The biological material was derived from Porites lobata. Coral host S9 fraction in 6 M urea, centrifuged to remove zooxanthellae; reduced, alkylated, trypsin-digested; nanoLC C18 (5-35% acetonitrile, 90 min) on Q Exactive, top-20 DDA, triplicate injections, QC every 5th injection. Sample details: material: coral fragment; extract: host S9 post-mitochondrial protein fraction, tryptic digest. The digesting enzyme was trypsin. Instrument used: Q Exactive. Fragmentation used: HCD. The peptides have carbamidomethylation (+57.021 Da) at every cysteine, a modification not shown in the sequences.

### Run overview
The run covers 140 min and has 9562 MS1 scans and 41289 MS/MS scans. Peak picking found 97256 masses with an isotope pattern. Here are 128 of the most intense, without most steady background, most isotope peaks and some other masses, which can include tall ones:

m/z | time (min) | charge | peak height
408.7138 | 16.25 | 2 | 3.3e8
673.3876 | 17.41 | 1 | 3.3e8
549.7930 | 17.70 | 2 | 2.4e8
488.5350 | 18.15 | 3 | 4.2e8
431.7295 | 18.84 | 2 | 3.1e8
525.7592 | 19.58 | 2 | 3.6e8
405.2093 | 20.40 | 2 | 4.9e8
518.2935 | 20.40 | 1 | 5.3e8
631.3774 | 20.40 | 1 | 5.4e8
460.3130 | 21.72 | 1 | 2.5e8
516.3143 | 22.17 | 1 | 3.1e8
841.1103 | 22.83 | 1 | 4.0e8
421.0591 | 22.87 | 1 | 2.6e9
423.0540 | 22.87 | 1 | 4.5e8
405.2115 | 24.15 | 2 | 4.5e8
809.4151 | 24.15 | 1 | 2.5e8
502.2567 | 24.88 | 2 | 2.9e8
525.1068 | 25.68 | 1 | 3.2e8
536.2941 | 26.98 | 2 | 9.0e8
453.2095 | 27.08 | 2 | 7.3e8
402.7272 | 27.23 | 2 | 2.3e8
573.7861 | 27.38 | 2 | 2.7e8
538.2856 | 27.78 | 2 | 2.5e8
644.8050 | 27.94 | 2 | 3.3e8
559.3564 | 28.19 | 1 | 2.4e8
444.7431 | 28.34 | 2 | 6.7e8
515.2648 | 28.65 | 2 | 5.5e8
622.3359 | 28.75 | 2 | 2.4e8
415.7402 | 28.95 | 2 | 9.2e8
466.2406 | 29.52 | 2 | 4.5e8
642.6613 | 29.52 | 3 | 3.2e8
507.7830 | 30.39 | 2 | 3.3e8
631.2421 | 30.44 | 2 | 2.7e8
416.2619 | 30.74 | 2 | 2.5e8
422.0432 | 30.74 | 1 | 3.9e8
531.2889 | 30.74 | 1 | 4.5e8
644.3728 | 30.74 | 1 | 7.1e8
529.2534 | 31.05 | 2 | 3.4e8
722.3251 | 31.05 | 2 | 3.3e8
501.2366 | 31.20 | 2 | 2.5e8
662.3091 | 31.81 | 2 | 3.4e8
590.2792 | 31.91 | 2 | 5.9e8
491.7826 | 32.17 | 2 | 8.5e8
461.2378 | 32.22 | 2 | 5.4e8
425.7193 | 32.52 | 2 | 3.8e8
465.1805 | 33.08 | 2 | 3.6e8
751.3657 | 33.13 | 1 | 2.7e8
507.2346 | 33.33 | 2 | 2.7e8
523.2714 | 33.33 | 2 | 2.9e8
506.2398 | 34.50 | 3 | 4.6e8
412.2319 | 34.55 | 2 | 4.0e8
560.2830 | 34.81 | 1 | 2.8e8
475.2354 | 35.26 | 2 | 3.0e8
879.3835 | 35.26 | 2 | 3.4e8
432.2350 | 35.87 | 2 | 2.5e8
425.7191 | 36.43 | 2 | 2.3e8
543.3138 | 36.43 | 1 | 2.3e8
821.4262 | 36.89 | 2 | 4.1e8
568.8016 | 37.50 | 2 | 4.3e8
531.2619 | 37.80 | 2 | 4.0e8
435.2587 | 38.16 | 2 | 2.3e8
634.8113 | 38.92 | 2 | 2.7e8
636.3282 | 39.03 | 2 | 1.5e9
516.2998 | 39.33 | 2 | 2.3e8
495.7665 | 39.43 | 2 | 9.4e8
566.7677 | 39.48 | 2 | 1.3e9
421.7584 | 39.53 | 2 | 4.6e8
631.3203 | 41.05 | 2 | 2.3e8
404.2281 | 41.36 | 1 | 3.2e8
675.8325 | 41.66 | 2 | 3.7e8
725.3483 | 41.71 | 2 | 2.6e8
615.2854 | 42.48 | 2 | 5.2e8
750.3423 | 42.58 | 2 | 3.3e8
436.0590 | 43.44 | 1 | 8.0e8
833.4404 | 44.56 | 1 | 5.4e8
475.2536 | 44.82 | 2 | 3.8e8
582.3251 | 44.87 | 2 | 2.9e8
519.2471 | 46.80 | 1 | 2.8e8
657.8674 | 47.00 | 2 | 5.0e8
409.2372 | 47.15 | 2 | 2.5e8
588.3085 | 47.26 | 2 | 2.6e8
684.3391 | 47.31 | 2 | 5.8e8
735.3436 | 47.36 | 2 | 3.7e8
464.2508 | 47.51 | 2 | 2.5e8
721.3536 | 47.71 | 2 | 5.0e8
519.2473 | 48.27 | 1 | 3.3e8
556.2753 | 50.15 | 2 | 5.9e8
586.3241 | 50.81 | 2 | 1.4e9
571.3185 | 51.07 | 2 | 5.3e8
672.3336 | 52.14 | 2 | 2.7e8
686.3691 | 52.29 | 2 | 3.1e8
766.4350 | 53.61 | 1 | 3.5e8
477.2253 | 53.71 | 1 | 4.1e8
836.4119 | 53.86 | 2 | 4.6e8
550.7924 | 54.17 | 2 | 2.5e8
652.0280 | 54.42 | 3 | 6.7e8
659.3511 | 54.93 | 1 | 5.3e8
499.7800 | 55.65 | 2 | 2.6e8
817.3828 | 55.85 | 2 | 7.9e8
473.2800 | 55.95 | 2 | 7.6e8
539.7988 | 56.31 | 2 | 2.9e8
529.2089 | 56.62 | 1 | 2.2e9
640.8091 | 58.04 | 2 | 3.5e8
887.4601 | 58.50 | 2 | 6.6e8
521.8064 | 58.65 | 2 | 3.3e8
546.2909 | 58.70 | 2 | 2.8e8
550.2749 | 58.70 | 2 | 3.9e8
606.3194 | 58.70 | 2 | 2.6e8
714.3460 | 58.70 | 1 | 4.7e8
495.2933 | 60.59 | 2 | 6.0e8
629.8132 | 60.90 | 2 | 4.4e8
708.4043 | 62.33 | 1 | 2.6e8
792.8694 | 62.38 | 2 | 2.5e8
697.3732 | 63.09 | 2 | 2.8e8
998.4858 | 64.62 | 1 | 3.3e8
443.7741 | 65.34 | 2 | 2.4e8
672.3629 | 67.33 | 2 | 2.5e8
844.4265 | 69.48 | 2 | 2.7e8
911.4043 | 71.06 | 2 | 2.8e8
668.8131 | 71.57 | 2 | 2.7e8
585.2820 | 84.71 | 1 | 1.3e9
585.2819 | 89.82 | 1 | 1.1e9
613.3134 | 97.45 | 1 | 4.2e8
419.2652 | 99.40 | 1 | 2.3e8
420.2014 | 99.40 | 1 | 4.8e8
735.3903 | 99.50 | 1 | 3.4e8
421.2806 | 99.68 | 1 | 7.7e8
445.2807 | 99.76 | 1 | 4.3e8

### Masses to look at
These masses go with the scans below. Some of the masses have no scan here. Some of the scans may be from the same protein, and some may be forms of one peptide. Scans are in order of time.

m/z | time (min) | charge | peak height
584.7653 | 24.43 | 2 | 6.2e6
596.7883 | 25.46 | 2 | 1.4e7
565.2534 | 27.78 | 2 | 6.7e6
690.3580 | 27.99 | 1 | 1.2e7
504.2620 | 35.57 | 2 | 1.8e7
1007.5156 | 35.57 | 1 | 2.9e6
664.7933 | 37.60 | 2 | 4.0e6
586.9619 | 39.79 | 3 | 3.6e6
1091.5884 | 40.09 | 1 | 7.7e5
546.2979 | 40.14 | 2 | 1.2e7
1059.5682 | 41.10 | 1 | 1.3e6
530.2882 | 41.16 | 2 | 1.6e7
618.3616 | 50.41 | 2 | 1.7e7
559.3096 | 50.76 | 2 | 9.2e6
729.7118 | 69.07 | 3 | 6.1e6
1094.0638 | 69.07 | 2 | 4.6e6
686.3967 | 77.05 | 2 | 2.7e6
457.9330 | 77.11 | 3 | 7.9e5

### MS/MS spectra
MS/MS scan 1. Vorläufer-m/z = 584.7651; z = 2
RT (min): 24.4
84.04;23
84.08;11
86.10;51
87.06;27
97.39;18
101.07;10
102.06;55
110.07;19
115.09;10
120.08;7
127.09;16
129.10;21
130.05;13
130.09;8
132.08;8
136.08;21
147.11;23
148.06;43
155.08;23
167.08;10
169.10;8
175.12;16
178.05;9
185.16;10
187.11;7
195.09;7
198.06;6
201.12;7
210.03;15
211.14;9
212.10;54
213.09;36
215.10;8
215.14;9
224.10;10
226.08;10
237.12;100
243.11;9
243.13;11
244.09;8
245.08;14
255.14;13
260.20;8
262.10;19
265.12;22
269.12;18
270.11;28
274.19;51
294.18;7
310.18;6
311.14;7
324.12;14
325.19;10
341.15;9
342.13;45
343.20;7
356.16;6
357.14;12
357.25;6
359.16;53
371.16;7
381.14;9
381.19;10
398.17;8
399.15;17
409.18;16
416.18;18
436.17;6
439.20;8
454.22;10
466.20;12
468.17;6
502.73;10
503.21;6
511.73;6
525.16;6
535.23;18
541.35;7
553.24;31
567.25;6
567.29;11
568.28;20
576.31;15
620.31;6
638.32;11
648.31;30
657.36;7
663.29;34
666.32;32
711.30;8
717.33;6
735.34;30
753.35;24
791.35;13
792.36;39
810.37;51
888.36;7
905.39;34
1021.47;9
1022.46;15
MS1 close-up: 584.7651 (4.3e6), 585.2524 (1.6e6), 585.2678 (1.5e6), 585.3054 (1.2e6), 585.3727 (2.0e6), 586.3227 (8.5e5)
Proposed peptide: VDGHGSISGPNE, probability 99%
Source protein: Dihydrolipoyl dehydrogenase (PLOB_00032688, A0ABN8P1S3)
Fragment ions: immonium E-18 (84.04) | immonium L/I (86.10) | immonium N (87.06) | immonium E (102.06) | immonium H (110.07) | y1-18 (130.05) | y1 (148.06) | a2 (187.11) | b2 (215.10) | y2-18 (244.09) | y2-17 (245.08) | y2 (262.10) | int GPN (269.12) | y3-18 (341.15) | y3-17 (342.13) | int SGPN (356.16) | y3 (359.16) | a4 (381.19) | y4-18 (398.17) | y4-17 (399.15) | b4 (409.18) | y4 (416.18) | b10^2+ (454.22) | b5 (466.20) | b11-17^2+ (502.73) | y5 (503.21) | y11^2+ (535.23) | b6 (553.24) | a7 (638.32) | b7-18 (648.31) | b7 (666.32) | b8-18 (735.34) | b8 (753.35) | b9-18 (792.36) | b9 (810.37) | b11 (1021.47)

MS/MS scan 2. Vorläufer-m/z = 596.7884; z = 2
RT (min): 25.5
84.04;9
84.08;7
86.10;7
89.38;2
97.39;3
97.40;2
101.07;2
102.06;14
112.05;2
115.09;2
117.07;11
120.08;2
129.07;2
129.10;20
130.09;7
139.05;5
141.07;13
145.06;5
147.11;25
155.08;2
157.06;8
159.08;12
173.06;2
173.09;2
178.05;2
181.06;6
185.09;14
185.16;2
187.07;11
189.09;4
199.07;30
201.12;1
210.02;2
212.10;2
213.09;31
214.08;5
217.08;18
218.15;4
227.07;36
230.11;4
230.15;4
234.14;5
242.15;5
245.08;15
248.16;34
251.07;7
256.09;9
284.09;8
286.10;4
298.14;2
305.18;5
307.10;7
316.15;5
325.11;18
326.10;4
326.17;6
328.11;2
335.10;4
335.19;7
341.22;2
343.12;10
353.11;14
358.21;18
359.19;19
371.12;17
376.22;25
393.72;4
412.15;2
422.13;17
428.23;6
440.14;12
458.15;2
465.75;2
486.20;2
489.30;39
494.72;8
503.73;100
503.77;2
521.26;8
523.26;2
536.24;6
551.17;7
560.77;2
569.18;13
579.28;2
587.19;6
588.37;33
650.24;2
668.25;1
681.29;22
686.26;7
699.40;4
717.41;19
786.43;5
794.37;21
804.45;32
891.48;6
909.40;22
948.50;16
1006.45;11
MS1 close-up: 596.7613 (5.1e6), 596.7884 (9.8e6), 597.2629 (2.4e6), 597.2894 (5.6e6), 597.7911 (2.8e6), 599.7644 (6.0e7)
Proposed peptide: EDGSSEVIQTK, probability 99%
Source protein: Dihydrolipoyl dehydrogenase (PLOB_00032688, A0ABN8P1S3)
Fragment ions: immonium E-18 (84.04) | immonium K-17 (84.08) | immonium L/I (86.10) | immonium Q (101.07) | a1 (102.06) | int GS-28 (117.07) | y1-18 (129.10) | y1-17 (130.09) | int GS (145.06) | y1 (147.11) | int DG (173.06) | int QT-18 (212.10) | a2 (217.08) | b2-18 (227.07) | int QT (230.11) | y2-18 (230.15) | int IQ (242.15) | b2 (245.08) | y2 (248.16) | b3-18 (284.09) | int SEV-18 (298.14) | int SEV (316.15) | int VIQ (341.22) | y3-18 (358.21) | y3-17 (359.19) | b4-18 (371.12) | y3 (376.22) | y7-18^2+ (393.72) | b5-18 (458.15) | y9-18^2+ (465.75) | y4 (489.30) | y10-18^2+ (523.26) | b6-18 (587.19) | y5 (588.37) | b7-18 (686.26) | y6-18 (699.40) | y6 (717.41) | y7-18 (786.43) | y7 (804.45) | y8 (891.48) | y9 (948.50)

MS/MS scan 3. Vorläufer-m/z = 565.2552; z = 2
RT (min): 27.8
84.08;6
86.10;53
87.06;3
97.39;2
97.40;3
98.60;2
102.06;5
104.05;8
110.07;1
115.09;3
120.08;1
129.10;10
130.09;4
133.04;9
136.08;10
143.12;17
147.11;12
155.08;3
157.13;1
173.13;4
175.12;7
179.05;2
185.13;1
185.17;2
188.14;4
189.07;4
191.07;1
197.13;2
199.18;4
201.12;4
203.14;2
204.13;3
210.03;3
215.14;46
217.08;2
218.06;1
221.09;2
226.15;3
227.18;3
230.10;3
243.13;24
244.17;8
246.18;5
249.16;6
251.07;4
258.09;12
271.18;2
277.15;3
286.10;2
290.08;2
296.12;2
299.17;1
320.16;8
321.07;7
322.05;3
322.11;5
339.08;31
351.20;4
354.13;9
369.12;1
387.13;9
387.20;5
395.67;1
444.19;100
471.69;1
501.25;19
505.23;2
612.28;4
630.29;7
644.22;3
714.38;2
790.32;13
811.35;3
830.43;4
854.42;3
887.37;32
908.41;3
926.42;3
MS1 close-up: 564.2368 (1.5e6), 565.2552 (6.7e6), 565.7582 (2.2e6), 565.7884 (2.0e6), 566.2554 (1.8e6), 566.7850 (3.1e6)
Proposed peptide: LEPCEPCPK, probability 99%
Source protein: Uncharacterized protein (PLOB_00021375, A0ABN8NM82)
Fragment ions: immonium K-17 (84.08) | immonium L/I (86.10) | immonium E (102.06) | y1-18 (129.10) | y1-17 (130.09) | immonium C(cam) (133.04) | y1 (147.11) | a2 (215.14) | y2-18 (226.15) | int PC-28 (230.10) | b2 (243.13) | y2 (244.17) | int PC (258.09) | int CE (290.08) | int EPC-18 (369.12) | int EPC (387.13) | y6^2+ (395.67) | y7^2+ (444.19) | y4 (501.25) | y5-18 (612.28) | y5 (630.29) | int PCEPC (644.22) | y6 (790.32) | y7 (887.37)

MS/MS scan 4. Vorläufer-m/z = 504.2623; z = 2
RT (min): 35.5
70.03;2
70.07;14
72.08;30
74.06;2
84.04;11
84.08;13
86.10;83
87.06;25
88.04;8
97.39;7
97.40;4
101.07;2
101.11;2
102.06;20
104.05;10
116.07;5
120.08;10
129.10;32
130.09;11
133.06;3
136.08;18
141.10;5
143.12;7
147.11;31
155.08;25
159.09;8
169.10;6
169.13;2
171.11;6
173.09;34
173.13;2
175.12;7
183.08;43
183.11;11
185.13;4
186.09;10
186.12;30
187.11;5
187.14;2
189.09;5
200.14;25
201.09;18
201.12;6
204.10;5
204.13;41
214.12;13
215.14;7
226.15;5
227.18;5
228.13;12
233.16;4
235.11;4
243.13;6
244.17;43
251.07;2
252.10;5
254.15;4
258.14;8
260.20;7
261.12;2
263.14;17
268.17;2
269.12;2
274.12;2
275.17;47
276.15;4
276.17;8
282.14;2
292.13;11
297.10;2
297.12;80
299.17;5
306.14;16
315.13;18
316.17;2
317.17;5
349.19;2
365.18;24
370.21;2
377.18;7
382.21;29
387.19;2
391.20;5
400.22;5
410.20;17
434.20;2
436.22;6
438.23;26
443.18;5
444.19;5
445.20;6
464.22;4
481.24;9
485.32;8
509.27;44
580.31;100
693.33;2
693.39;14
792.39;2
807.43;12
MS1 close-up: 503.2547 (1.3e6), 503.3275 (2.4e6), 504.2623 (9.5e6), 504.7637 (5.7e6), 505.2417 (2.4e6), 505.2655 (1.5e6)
Proposed peptide: EANIAAYAGK, probability 99%
Source protein: Dihydrolipoyl dehydrogenase (PLOB_00032688, A0ABN8P1S3)
Fragment ions: immonium E-18 (84.04) | immonium K-17 (84.08) | immonium L/I (86.10) | immonium N (87.06) | immonium K (101.11) | a1 (102.06) | y1-18 (129.10) | y1-17 (130.09) | immonium Y (136.08) | y1 (147.11) | a2 (173.09) | b2-18 (183.08) | int IA (185.13) | int AN (186.09) | y2-18 (186.12) | y2-17 (187.11) | int NI-28 (200.14) | b2 (201.09) | y2 (204.13) | int NI (228.13) | int AY (235.11) | y3-17 (258.14) | y3 (275.17) | y6-17^2+ (282.14) | int YAG (292.13) | b3-18 (297.12) | int ANI (299.17) | int AAY (306.14) | b3 (315.13) | int ANIA (370.21) | int AAYA (377.18) | b4-18 (410.20) | y4 (438.23) | b5-18 (481.24) | y5 (509.27) | y6 (580.31) | y7 (693.39) | y8 (807.43)

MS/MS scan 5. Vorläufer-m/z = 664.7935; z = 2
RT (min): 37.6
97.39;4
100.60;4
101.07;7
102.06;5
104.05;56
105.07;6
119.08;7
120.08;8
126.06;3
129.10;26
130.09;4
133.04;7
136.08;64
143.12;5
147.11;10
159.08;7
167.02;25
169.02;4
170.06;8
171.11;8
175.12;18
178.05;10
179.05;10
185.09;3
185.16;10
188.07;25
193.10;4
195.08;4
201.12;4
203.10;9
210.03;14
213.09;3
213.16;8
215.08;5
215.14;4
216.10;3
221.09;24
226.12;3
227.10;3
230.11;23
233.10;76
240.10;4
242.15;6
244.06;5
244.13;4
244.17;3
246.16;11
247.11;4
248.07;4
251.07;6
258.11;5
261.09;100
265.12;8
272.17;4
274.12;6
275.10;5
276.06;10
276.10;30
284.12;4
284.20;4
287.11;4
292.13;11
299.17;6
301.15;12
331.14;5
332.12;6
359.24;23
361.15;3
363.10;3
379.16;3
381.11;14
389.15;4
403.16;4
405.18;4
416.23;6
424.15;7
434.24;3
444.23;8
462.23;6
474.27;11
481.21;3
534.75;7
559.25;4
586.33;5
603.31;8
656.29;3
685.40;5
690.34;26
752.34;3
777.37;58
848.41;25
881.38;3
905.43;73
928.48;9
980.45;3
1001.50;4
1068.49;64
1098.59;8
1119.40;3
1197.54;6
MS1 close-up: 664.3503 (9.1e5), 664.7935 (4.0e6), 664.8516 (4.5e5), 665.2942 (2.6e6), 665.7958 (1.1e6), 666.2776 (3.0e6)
Proposed peptide: MEYGASSEDIAR, probability 99%
Source protein: Dihydrolipoyl dehydrogenase (PLOB_00032688, A0ABN8P1S3)
Fragment ions: immonium E (102.06) | immonium M (104.05) | immonium Y (136.08) | int AS (159.08) | y1 (175.12) | int YG-28 (193.10) | int GAS (216.10) | int YG (221.09) | a2 (233.10) | y2 (246.16) | b2 (261.09) | int YGA (292.13) | y3 (359.24) | int YGAS (379.16) | b3 (424.15) | y4 (474.27) | y10^2+ (534.75) | y5 (603.31) | y6 (690.34) | y7 (777.37) | y8 (848.41) | y9 (905.43) | y10 (1068.49) | y11 (1197.54)

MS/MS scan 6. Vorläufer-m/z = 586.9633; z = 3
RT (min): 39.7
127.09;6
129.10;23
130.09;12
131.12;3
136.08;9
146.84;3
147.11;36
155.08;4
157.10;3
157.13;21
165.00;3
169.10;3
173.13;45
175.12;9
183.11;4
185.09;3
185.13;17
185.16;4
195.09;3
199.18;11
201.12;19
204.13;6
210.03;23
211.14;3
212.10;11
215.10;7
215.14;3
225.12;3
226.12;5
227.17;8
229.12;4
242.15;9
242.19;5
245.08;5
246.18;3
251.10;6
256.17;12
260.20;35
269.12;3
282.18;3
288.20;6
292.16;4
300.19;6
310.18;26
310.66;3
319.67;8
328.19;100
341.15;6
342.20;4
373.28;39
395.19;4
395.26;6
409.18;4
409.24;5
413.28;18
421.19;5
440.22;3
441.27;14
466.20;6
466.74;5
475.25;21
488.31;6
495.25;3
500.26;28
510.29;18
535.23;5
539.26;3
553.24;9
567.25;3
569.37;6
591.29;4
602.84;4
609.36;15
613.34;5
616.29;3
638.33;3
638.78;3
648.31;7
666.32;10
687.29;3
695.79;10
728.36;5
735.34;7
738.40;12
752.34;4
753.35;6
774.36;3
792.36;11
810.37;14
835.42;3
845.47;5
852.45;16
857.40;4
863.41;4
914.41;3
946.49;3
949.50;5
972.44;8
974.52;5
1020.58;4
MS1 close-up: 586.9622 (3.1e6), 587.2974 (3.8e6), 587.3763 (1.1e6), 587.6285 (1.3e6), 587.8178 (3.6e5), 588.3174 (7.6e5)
Compared with scan 1, this peptide measures about 590.35 Da heavier. Shared peaks include that scan's b2, b4, b5, b6, b7, b8 and b9. Shifted by that mass: that scan's y1 to 738.40 (y6 here), y2 to 852.45 (y7 here), y3 to 949.50 (y8 here).
Proposed peptide: VDGHGSISGPNEVTVYK, probability 99%
Source protein: Dihydrolipoyl dehydrogenase (PLOB_00032688, A0ABN8P1S3)
Fragment ions: y1-18 (129.10) | y1-17 (130.09) | immonium Y (136.08) | y1 (147.11) | b2 (215.10) | int GPN (269.12) | int VTV-18 (282.18) | y2-18 (292.16) | int VTV (300.19) | y2 (310.18) | int PNE (341.15) | b4 (409.18) | y3 (409.24) | int PNEV (440.22) | b5 (466.20) | y8-17^2+ (466.74) | y8^2+ (475.25) | y9-17^2+ (495.25) | y4 (510.29) | b6-18 (535.23) | b6 (553.24) | y5 (609.36) | b13-18^2+ (616.29) | y12-18^2+ (638.33) | b7-18 (648.31) | b7 (666.32) | b8-18 (735.34) | y6 (738.40) | b8 (753.35) | b9-18 (792.36) | b9 (810.37) | y7-17 (835.42) | y7 (852.45) | y8 (949.50)

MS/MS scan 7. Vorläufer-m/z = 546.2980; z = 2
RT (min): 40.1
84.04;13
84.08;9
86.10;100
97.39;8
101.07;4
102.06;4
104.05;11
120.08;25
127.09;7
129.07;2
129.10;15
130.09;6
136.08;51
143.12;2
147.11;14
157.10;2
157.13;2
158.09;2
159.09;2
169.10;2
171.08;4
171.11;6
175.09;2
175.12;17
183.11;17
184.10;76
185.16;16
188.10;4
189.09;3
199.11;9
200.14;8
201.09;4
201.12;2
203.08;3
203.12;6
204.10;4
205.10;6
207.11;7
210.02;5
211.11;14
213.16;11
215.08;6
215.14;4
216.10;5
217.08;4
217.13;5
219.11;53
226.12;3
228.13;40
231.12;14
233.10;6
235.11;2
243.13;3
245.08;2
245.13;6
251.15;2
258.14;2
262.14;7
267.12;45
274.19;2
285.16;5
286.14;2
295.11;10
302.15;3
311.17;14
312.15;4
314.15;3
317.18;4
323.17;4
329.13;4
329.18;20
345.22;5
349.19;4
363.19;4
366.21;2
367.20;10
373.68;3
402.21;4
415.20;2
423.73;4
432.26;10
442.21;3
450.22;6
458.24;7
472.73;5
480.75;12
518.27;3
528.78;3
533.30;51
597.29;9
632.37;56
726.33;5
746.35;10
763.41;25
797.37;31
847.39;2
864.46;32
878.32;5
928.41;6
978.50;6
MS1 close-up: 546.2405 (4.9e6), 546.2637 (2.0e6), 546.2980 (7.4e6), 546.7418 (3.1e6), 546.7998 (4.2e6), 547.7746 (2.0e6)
Proposed peptide: LNTMVTSAVR, probability 99%
Source protein: Dihydrolipoyl dehydrogenase (PLOB_00032688, A0ABN8P1S3)
Fragment ions: immonium L/I (86.10) | immonium M (104.05) | y1-17 (158.09) | y1 (175.12) | a2 (200.14) | b2-17 (211.11) | b2 (228.13) | int SAV (258.14) | y2 (274.19) | b3-18 (311.17) | b3-17 (312.15) | b3 (329.18) | y3 (345.22) | y8-18^2+ (423.73) | y4 (432.26) | b4-18 (442.21) | y9-18^2+ (480.75) | y5 (533.30) | y6 (632.37) | y7 (763.41) | y8 (864.46) | y9 (978.50)
Probably co-isolated: YMAEFSTDK (2+), giving y1 (147.11) | y2 (262.14) | b2 (295.11) | y3 (363.19) | y4 (450.22) | y5 (597.29) | y6 (726.33) | y7 (797.37) | y8 (928.41)

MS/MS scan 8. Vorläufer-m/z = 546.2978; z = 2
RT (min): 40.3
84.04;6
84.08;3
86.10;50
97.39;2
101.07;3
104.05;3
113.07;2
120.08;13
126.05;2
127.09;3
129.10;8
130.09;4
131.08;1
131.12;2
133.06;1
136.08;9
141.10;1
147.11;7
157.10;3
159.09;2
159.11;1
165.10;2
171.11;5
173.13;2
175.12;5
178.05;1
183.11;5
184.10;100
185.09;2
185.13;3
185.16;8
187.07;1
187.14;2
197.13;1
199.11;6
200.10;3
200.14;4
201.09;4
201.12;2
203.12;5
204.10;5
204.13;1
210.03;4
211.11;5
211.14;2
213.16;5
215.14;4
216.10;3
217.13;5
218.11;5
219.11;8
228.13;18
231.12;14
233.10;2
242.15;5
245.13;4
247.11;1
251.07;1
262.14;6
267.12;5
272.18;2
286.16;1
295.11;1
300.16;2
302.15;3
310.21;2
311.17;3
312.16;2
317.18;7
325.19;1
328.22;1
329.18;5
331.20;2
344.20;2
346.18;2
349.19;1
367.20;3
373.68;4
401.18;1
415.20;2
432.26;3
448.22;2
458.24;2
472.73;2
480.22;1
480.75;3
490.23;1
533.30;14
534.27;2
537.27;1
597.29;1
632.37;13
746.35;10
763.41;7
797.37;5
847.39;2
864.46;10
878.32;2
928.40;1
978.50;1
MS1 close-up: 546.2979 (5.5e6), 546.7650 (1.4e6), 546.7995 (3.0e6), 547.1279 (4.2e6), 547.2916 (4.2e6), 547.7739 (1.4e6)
The same precursor as scan 7 and at about the same time. Shared peaks include scan 7's b3, y1, y4, y5, y6, y7, y8 and y9.
Proposed peptide: LNTMVTSAVR, probability 99%
Source protein: Dihydrolipoyl dehydrogenase (PLOB_00032688, A0ABN8P1S3)
Fragment ions: immonium L/I (86.10) | immonium M (104.05) | y1 (175.12) | a2 (200.14) | b2-17 (211.11) | b2 (228.13) | b3-18 (311.17) | b3-17 (312.16) | b3 (329.18) | y4 (432.26) | y9-18^2+ (480.75) | y5 (533.30) | y6 (632.37) | y7 (763.41) | y8 (864.46) | y9 (978.50)

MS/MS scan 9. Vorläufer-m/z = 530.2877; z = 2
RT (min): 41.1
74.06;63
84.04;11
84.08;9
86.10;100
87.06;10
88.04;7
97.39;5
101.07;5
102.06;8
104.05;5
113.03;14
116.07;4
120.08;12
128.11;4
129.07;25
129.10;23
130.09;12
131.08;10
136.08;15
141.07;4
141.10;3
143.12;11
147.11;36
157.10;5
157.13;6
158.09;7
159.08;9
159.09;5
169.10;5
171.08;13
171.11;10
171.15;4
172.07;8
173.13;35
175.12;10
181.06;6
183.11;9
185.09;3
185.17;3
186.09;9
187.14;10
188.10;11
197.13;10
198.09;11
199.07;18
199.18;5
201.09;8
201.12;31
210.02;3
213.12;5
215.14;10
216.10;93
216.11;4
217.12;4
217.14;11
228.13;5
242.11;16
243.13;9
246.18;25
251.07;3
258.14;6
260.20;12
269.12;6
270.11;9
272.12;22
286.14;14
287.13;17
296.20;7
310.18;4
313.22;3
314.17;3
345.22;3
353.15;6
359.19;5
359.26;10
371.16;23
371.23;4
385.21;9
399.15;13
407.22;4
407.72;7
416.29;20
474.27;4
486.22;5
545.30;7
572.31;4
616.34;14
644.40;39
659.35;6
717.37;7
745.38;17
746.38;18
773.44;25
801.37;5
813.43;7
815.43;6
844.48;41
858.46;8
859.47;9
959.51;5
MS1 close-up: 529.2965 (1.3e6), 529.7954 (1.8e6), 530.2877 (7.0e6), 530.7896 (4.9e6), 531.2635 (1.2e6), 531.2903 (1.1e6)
Proposed peptide: TNAEIDGIVK, probability 99%
Source protein: Dihydrolipoyl dehydrogenase (PLOB_00032688, A0ABN8P1S3)
Fragment ions: a1 (74.06) | immonium E-18 (84.04) | immonium K-17 (84.08) | immonium L/I (86.10) | immonium N (87.06) | immonium D (88.04) | immonium E (102.06) | y1-18 (129.10) | y1-17 (130.09) | int GI-28 (143.12) | y1 (147.11) | int NA-28 (158.09) | int GI (171.11) | int NA (186.09) | a2 (188.10) | b2-18 (198.09) | b2-17 (199.07) | int AE (201.09) | int EI-28 (215.14) | b2 (216.10) | int EI (243.13) | y2 (246.18) | b3-18 (269.12) | b3-17 (270.11) | int IDG (286.14) | b3 (287.13) | int AEI (314.17) | y3 (359.26) | int DGIV (385.21) | b4-17 (399.15) | y4 (416.29) | y6 (644.40) | y7 (773.44) | y8 (844.48)

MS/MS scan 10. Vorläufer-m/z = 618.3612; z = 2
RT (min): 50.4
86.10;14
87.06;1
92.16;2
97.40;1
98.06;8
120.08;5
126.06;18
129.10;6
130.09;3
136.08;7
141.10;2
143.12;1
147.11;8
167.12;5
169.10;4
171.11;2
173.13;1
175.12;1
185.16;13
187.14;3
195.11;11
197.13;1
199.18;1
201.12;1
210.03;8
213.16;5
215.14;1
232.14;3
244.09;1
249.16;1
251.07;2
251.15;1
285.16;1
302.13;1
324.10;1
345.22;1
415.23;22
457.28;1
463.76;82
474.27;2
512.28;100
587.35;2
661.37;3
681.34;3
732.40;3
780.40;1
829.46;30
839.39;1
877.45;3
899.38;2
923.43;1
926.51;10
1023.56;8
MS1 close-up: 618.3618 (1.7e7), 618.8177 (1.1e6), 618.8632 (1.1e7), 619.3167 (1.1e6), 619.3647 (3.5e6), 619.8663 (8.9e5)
Proposed peptide: LVPPPAGFGGPVK, probability 99%
Source protein: Uncharacterized protein (PLOB_00021375, A0ABN8NM82)
Fragment ions: immonium L/I (86.10) | immonium F (120.08) | y1-18 (129.10) | y1-17 (130.09) | int PA-28 (141.10) | y1 (147.11) | int PP-28 (167.12) | int PA (169.10) | a2 (185.16) | int PP (195.11) | int VP (197.13) | b2 (213.16) | y9^2+ (415.23) | y5 (457.28) | y10^2+ (463.76) | y11^2+ (512.28) | y7 (661.37) | y8 (732.40) | y9 (829.46) | y10 (926.51) | y11 (1023.56)

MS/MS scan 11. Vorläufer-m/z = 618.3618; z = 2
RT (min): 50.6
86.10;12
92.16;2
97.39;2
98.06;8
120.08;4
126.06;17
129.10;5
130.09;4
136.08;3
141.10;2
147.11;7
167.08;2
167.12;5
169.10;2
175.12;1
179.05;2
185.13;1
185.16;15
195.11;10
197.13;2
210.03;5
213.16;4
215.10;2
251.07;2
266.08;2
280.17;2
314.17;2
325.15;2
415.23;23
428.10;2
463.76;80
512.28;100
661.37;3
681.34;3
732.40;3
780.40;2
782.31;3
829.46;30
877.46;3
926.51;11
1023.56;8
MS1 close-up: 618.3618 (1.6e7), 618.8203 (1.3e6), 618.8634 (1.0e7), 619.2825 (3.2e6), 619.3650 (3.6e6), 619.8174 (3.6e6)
The same precursor as scan 10 and at about the same time. The peaks in common include scan 10's y7, y8, y9, y9^2+, y10, y10^2+, y11 and y11^2+.
Proposed peptide: LVPPPAGFGGPVK, probability 99%
Source protein: Uncharacterized protein (PLOB_00021375, A0ABN8NM82)
Fragment ions: immonium L/I (86.10) | immonium F (120.08) | y1-18 (129.10) | y1-17 (130.09) | int PA-28 (141.10) | y1 (147.11) | int PP-28 (167.12) | int PA (169.10) | a2 (185.16) | int PP (195.11) | int VP (197.13) | b2 (213.16) | y9^2+ (415.23) | y10^2+ (463.76) | y11^2+ (512.28) | y7 (661.37) | y8 (732.40) | y9 (829.46) | y10 (926.51) | y11 (1023.56)

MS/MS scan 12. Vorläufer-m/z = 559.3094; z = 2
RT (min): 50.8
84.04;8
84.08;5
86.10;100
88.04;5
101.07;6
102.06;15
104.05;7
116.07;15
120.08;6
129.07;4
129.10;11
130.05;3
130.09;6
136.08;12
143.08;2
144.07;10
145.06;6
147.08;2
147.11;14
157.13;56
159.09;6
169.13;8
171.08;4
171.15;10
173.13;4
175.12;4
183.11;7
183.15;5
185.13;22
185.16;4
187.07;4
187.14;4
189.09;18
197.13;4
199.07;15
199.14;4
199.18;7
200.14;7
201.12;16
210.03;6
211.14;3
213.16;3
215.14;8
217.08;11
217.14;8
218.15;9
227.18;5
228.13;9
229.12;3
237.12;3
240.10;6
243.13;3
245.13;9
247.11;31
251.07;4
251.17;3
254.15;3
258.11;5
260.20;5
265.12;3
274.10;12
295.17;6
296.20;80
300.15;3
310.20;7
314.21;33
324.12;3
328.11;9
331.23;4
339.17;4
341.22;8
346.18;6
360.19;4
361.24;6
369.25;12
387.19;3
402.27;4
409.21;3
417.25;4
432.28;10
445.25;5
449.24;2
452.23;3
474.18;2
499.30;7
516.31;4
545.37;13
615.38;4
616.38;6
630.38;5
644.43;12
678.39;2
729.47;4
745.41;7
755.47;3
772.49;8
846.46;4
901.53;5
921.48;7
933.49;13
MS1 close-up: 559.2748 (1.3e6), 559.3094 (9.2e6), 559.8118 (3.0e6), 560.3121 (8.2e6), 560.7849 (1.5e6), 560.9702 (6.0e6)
Proposed peptide: DTEQVIATLK, probability 99%
Source protein: Pre-mRNA-processing factor 19 (PLOB_00019704, A0ABN8NJW9)
Fragment ions: immonium E-18 (84.04) | immonium K-17 (84.08) | immonium L/I (86.10) | a1 (88.04) | immonium Q (101.07) | immonium E (102.06) | y1-18 (129.10) | y1-17 (130.09) | y1 (147.11) | a2 (189.09) | b2-18 (199.07) | b2 (217.08) | y2 (260.20) | y6-17^2+ (314.21) | b3-18 (328.11) | int QVI (341.22) | y3 (361.24) | y4 (432.28) | b4 (474.18) | y5 (545.37) | y6 (644.43) | y7-17 (755.47) | y7 (772.49) | y8 (901.53)

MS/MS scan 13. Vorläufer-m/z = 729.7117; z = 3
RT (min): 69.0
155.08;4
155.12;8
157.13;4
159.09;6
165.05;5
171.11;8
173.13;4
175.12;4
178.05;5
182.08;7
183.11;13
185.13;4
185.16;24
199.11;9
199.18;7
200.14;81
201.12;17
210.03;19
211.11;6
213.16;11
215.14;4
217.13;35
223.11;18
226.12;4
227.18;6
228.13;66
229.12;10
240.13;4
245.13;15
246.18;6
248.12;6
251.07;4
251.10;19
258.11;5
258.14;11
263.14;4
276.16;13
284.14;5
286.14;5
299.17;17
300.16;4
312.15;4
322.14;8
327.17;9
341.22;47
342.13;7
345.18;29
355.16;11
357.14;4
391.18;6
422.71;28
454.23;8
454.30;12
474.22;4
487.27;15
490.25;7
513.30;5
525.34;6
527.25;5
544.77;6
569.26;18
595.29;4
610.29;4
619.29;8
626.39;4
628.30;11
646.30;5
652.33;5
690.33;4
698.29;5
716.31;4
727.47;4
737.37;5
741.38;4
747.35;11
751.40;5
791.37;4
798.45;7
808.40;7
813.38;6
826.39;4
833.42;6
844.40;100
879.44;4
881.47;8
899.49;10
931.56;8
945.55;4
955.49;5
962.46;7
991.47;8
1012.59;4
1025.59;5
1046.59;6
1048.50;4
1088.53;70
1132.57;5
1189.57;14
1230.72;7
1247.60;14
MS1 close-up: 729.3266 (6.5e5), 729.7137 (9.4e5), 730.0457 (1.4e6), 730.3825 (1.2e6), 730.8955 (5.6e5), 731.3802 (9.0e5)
Proposed peptide: NILIATGSEVTPFPGAEVDEK, probability 99%
Source protein: Dihydrolipoyl dehydrogenase (PLOB_00032688, A0ABN8P1S3)
Fragment ions: int PG (155.08) | int IA-28 (157.13) | int TP-28 (171.11) | int VT-28 (173.13) | int VT-18 (183.11) | int IA (185.13) | int TP (199.11) | int IL-28 (199.18) | a2 (200.14) | int VT (201.12) | b2-17 (211.11) | int PF-28 (217.13) | int PGA (226.12) | int IL (227.18) | b2 (228.13) | int EV (229.12) | int PF (245.13) | int GAE (258.11) | y2-18 (258.14) | y2 (276.16) | int AEV (300.16) | b3 (341.22) | int PGAE (355.16) | y3 (391.18) | y8^2+ (422.71) | int PGAEV (454.23) | b4 (454.30) | y4 (490.25) | b5 (525.34) | y10^2+ (544.77) | int PGAEVD (569.26) | y11^2+ (595.29) | y5 (619.29) | b6 (626.39) | y6 (690.33) | y7 (747.35) | y8-18 (826.39) | y8 (844.40) | b9-18 (881.47) | b9 (899.49) | y9 (991.47) | y10 (1088.53) | y11 (1189.57)

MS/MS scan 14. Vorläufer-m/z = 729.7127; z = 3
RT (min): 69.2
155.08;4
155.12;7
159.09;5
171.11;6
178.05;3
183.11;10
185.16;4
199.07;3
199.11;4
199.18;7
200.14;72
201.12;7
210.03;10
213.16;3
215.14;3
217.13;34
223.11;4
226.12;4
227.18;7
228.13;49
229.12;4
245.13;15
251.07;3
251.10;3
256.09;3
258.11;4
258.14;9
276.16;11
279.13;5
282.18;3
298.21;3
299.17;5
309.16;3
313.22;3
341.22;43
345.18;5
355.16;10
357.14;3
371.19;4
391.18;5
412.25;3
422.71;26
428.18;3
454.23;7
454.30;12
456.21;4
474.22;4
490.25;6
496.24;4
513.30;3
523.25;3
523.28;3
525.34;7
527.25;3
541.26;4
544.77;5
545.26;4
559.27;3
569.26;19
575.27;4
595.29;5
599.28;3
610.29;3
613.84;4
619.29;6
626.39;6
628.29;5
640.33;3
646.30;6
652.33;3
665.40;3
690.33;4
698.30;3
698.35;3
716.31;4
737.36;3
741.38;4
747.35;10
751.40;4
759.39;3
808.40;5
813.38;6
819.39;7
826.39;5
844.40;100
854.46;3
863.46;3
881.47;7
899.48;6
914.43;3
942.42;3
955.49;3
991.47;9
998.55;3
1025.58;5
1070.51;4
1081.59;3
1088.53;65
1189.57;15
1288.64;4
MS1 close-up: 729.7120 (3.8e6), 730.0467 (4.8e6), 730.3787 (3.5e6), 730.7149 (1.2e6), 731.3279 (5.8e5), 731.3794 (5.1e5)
The same precursor as scan 13 and at about the same time. The peaks in common include that scan's y7, y8, y8^2+, y9, y10, y10^2+, y11 and y11^2+.
Proposed peptide: NILIATGSEVTPFPGAEVDEK, probability 99%
Source protein: Dihydrolipoyl dehydrogenase (PLOB_00032688, A0ABN8P1S3)
Fragment ions: int PG (155.08) | int TP-28 (171.11) | int VT-18 (183.11) | int TP (199.11) | int IL-28 (199.18) | a2 (200.14) | int VT (201.12) | int PF-28 (217.13) | int PGA (226.12) | int IL (227.18) | b2 (228.13) | int EV (229.12) | int PF (245.13) | int GAE (258.11) | y2-18 (258.14) | y2 (276.16) | int LIA (298.21) | a3 (313.22) | b3 (341.22) | int PGAE (355.16) | y3 (391.18) | y8^2+ (422.71) | int PGAEV (454.23) | b4 (454.30) | y4 (490.25) | y9^2+ (496.24) | b5 (525.34) | y10^2+ (544.77) | int PGAEVD (569.26) | y11^2+ (595.29) | int PFPGAE (599.28) | y5 (619.29) | b6 (626.39) | b7-18 (665.40) | y6 (690.33) | y7 (747.35) | y8-18 (826.39) | y8 (844.40) | b9-18 (881.47) | b9 (899.48) | y9 (991.47) | b10 (998.55) | y10-18 (1070.51) | b11-18 (1081.59) | y10 (1088.53) | y11 (1189.57) | y12 (1288.64)

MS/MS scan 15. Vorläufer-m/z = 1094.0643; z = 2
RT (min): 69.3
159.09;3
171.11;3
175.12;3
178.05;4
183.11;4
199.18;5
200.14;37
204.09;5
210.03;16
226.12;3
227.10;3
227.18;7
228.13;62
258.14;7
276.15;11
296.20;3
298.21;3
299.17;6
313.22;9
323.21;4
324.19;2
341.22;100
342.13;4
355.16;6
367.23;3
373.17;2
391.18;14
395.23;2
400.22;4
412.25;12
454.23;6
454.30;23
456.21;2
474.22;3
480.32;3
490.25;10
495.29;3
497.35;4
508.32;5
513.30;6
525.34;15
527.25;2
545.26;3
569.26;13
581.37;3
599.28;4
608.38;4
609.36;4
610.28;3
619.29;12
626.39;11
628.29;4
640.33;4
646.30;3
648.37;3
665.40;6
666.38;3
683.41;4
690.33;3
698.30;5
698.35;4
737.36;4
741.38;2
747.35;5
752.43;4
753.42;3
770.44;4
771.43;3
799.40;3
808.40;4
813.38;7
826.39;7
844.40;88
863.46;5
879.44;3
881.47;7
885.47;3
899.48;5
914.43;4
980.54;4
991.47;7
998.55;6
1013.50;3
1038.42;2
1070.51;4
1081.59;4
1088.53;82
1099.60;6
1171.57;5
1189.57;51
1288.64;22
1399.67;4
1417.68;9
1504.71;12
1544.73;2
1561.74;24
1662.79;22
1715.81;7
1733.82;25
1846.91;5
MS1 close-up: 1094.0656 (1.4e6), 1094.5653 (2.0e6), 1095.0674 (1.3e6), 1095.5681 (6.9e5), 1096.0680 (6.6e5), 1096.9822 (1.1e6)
The same neutral mass as scan 13, in a different charge state and at about the same time. Recurring here: that scan's y4, y5, y6, y7, y8, y9, y10 and y11.
Proposed peptide: NILIATGSEVTPFPGAEVDEK, probability 99%
Source protein: Dihydrolipoyl dehydrogenase (PLOB_00032688, A0ABN8P1S3)
Fragment ions: int IL-28 (199.18) | a2 (200.14) | int PGA (226.12) | int IL (227.18) | b2 (228.13) | y2-18 (258.14) | y2 (276.15) | int LIA (298.21) | a3 (313.22) | b3-18 (323.21) | b3-17 (324.19) | b3 (341.22) | int PGAE (355.16) | y3-18 (373.17) | y3 (391.18) | int PGAEV (454.23) | b4 (454.30) | y4 (490.25) | a5 (497.35) | b5-17 (508.32) | b5 (525.34) | int PGAEVD (569.26) | int PFPGAE (599.28) | b6-18 (608.38) | b6-17 (609.36) | y5 (619.29) | b6 (626.39) | b7-18 (665.40) | b7-17 (666.38) | b7 (683.41) | y6 (690.33) | y7 (747.35) | b8-18 (752.43) | b8-17 (753.42) | b8 (770.44) | y8-18 (826.39) | y8 (844.40) | b9-18 (881.47) | b9 (899.48) | b10-18 (980.54) | y9 (991.47) | b10 (998.55) | y10-18 (1070.51) | b11-18 (1081.59) | y10 (1088.53) | b11 (1099.60) | y11-18 (1171.57) | y11 (1189.57) | y12 (1288.64) | y13-18 (1399.67) | y13 (1417.68) | y14 (1504.71) | y15 (1561.74) | y16 (1662.79) | y17-18 (1715.81) | y17 (1733.82) | y18 (1846.91)

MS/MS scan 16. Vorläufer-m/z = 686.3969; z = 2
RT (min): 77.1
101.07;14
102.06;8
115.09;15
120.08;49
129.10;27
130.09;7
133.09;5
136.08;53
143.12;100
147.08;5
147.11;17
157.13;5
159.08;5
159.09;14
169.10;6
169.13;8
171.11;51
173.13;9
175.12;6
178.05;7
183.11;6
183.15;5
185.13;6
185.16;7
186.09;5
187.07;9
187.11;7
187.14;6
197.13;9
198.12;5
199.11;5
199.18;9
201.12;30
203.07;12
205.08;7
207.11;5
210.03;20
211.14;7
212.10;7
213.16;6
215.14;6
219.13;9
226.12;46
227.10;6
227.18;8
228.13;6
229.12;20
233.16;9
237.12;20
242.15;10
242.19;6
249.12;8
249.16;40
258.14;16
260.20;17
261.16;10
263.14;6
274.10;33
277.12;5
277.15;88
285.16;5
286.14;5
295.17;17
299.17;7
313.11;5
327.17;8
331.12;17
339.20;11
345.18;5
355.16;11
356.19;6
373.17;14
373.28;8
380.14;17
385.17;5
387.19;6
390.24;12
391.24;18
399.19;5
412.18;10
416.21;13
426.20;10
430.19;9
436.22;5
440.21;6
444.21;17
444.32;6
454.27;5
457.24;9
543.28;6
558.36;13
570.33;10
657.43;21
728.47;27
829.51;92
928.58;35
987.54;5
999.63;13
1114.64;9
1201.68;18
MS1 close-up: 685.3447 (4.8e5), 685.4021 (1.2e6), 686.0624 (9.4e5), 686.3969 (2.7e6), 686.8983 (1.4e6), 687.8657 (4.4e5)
Proposed peptide: GISDAVTAVNAILK, probability 99%
Source protein: Uncharacterized protein (PLOB_00006075, A0ABN8QG88)
Fragment ions: y1-18 (129.10) | y1-17 (130.09) | a2 (143.12) | y1 (147.11) | b2 (171.11) | y2-18 (242.19) | b3 (258.14) | y2 (260.20) | int SDA (274.10) | int AVN (285.16) | int DAV (286.14) | int NAI (299.17) | a4 (345.18) | b4-18 (355.16) | int AVNA (356.19) | b4 (373.17) | y3 (373.28) | int ISDA (387.19) | a5 (416.21) | b5-18 (426.20) | b5 (444.21) | y4 (444.32) | b6 (543.28) | y5 (558.36) | y6 (657.43) | y7 (728.47) | y8 (829.51) | y9 (928.58) | y10 (999.63) | y11 (1114.64) | y12 (1201.68)

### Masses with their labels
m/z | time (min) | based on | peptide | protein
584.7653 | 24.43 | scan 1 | VDGHGSISGPNE | Dihydrolipoyl dehydrogenase (A0ABN8P1S3)
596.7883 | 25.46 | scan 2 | EDGSSEVIQTK | Dihydrolipoyl dehydrogenase (A0ABN8P1S3)
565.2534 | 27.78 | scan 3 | LEPCEPCPK | Uncharacterized protein (A0ABN8NM82)
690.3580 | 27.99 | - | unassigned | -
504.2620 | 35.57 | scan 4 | EANIAAYAGK | Dihydrolipoyl dehydrogenase (A0ABN8P1S3)
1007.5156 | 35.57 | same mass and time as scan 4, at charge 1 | EANIAAYAGK | Dihydrolipoyl dehydrogenase (A0ABN8P1S3)
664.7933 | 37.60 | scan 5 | MEYGASSEDIAR | Dihydrolipoyl dehydrogenase (A0ABN8P1S3)
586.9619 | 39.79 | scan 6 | VDGHGSISGPNEVTVYK | Dihydrolipoyl dehydrogenase (A0ABN8P1S3)
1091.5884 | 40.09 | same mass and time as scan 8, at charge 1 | LNTMVTSAVR | Dihydrolipoyl dehydrogenase (A0ABN8P1S3)
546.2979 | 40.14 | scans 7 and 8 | LNTMVTSAVR | Dihydrolipoyl dehydrogenase (A0ABN8P1S3)
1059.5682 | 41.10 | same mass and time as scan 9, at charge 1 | TNAEIDGIVK | Dihydrolipoyl dehydrogenase (A0ABN8P1S3)
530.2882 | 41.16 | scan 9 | TNAEIDGIVK | Dihydrolipoyl dehydrogenase (A0ABN8P1S3)
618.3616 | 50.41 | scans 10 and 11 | LVPPPAGFGGPVK | Uncharacterized protein (A0ABN8NM82)
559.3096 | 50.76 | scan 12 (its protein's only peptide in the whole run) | DTEQVIATLK | Pre-mRNA-processing factor 19 (A0ABN8NJW9) (rests on one peptide)
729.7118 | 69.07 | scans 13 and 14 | NILIATGSEVTPFPGAEVDEK | Dihydrolipoyl dehydrogenase (A0ABN8P1S3)
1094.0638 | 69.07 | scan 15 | NILIATGSEVTPFPGAEVDEK | Dihydrolipoyl dehydrogenase (A0ABN8P1S3)
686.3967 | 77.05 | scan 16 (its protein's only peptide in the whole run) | GISDAVTAVNAILK | Uncharacterized protein (A0ABN8QG88) (rests on one peptide)
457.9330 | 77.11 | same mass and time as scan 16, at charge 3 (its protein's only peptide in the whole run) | GISDAVTAVNAILK | Uncharacterized protein (A0ABN8QG88) (rests on one peptide)

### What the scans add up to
- Scans 1, 2, 4, 5, 6, 7, 8, 9, 13, 14 and 15: 8 peptides of Dihydrolipoyl dehydrogenase (PLOB_00032688, A0ABN8P1S3). These scans cover residues 149-197, 273-282, 430-439, 470-481 and 495-504 of its 508 residues.
- Scans 3, 10 and 11: 2 peptides of Uncharacterized protein (PLOB_00021375, A0ABN8NM82). These scans cover residues 1101-1109 and 1182-1194 of its 1261 residues.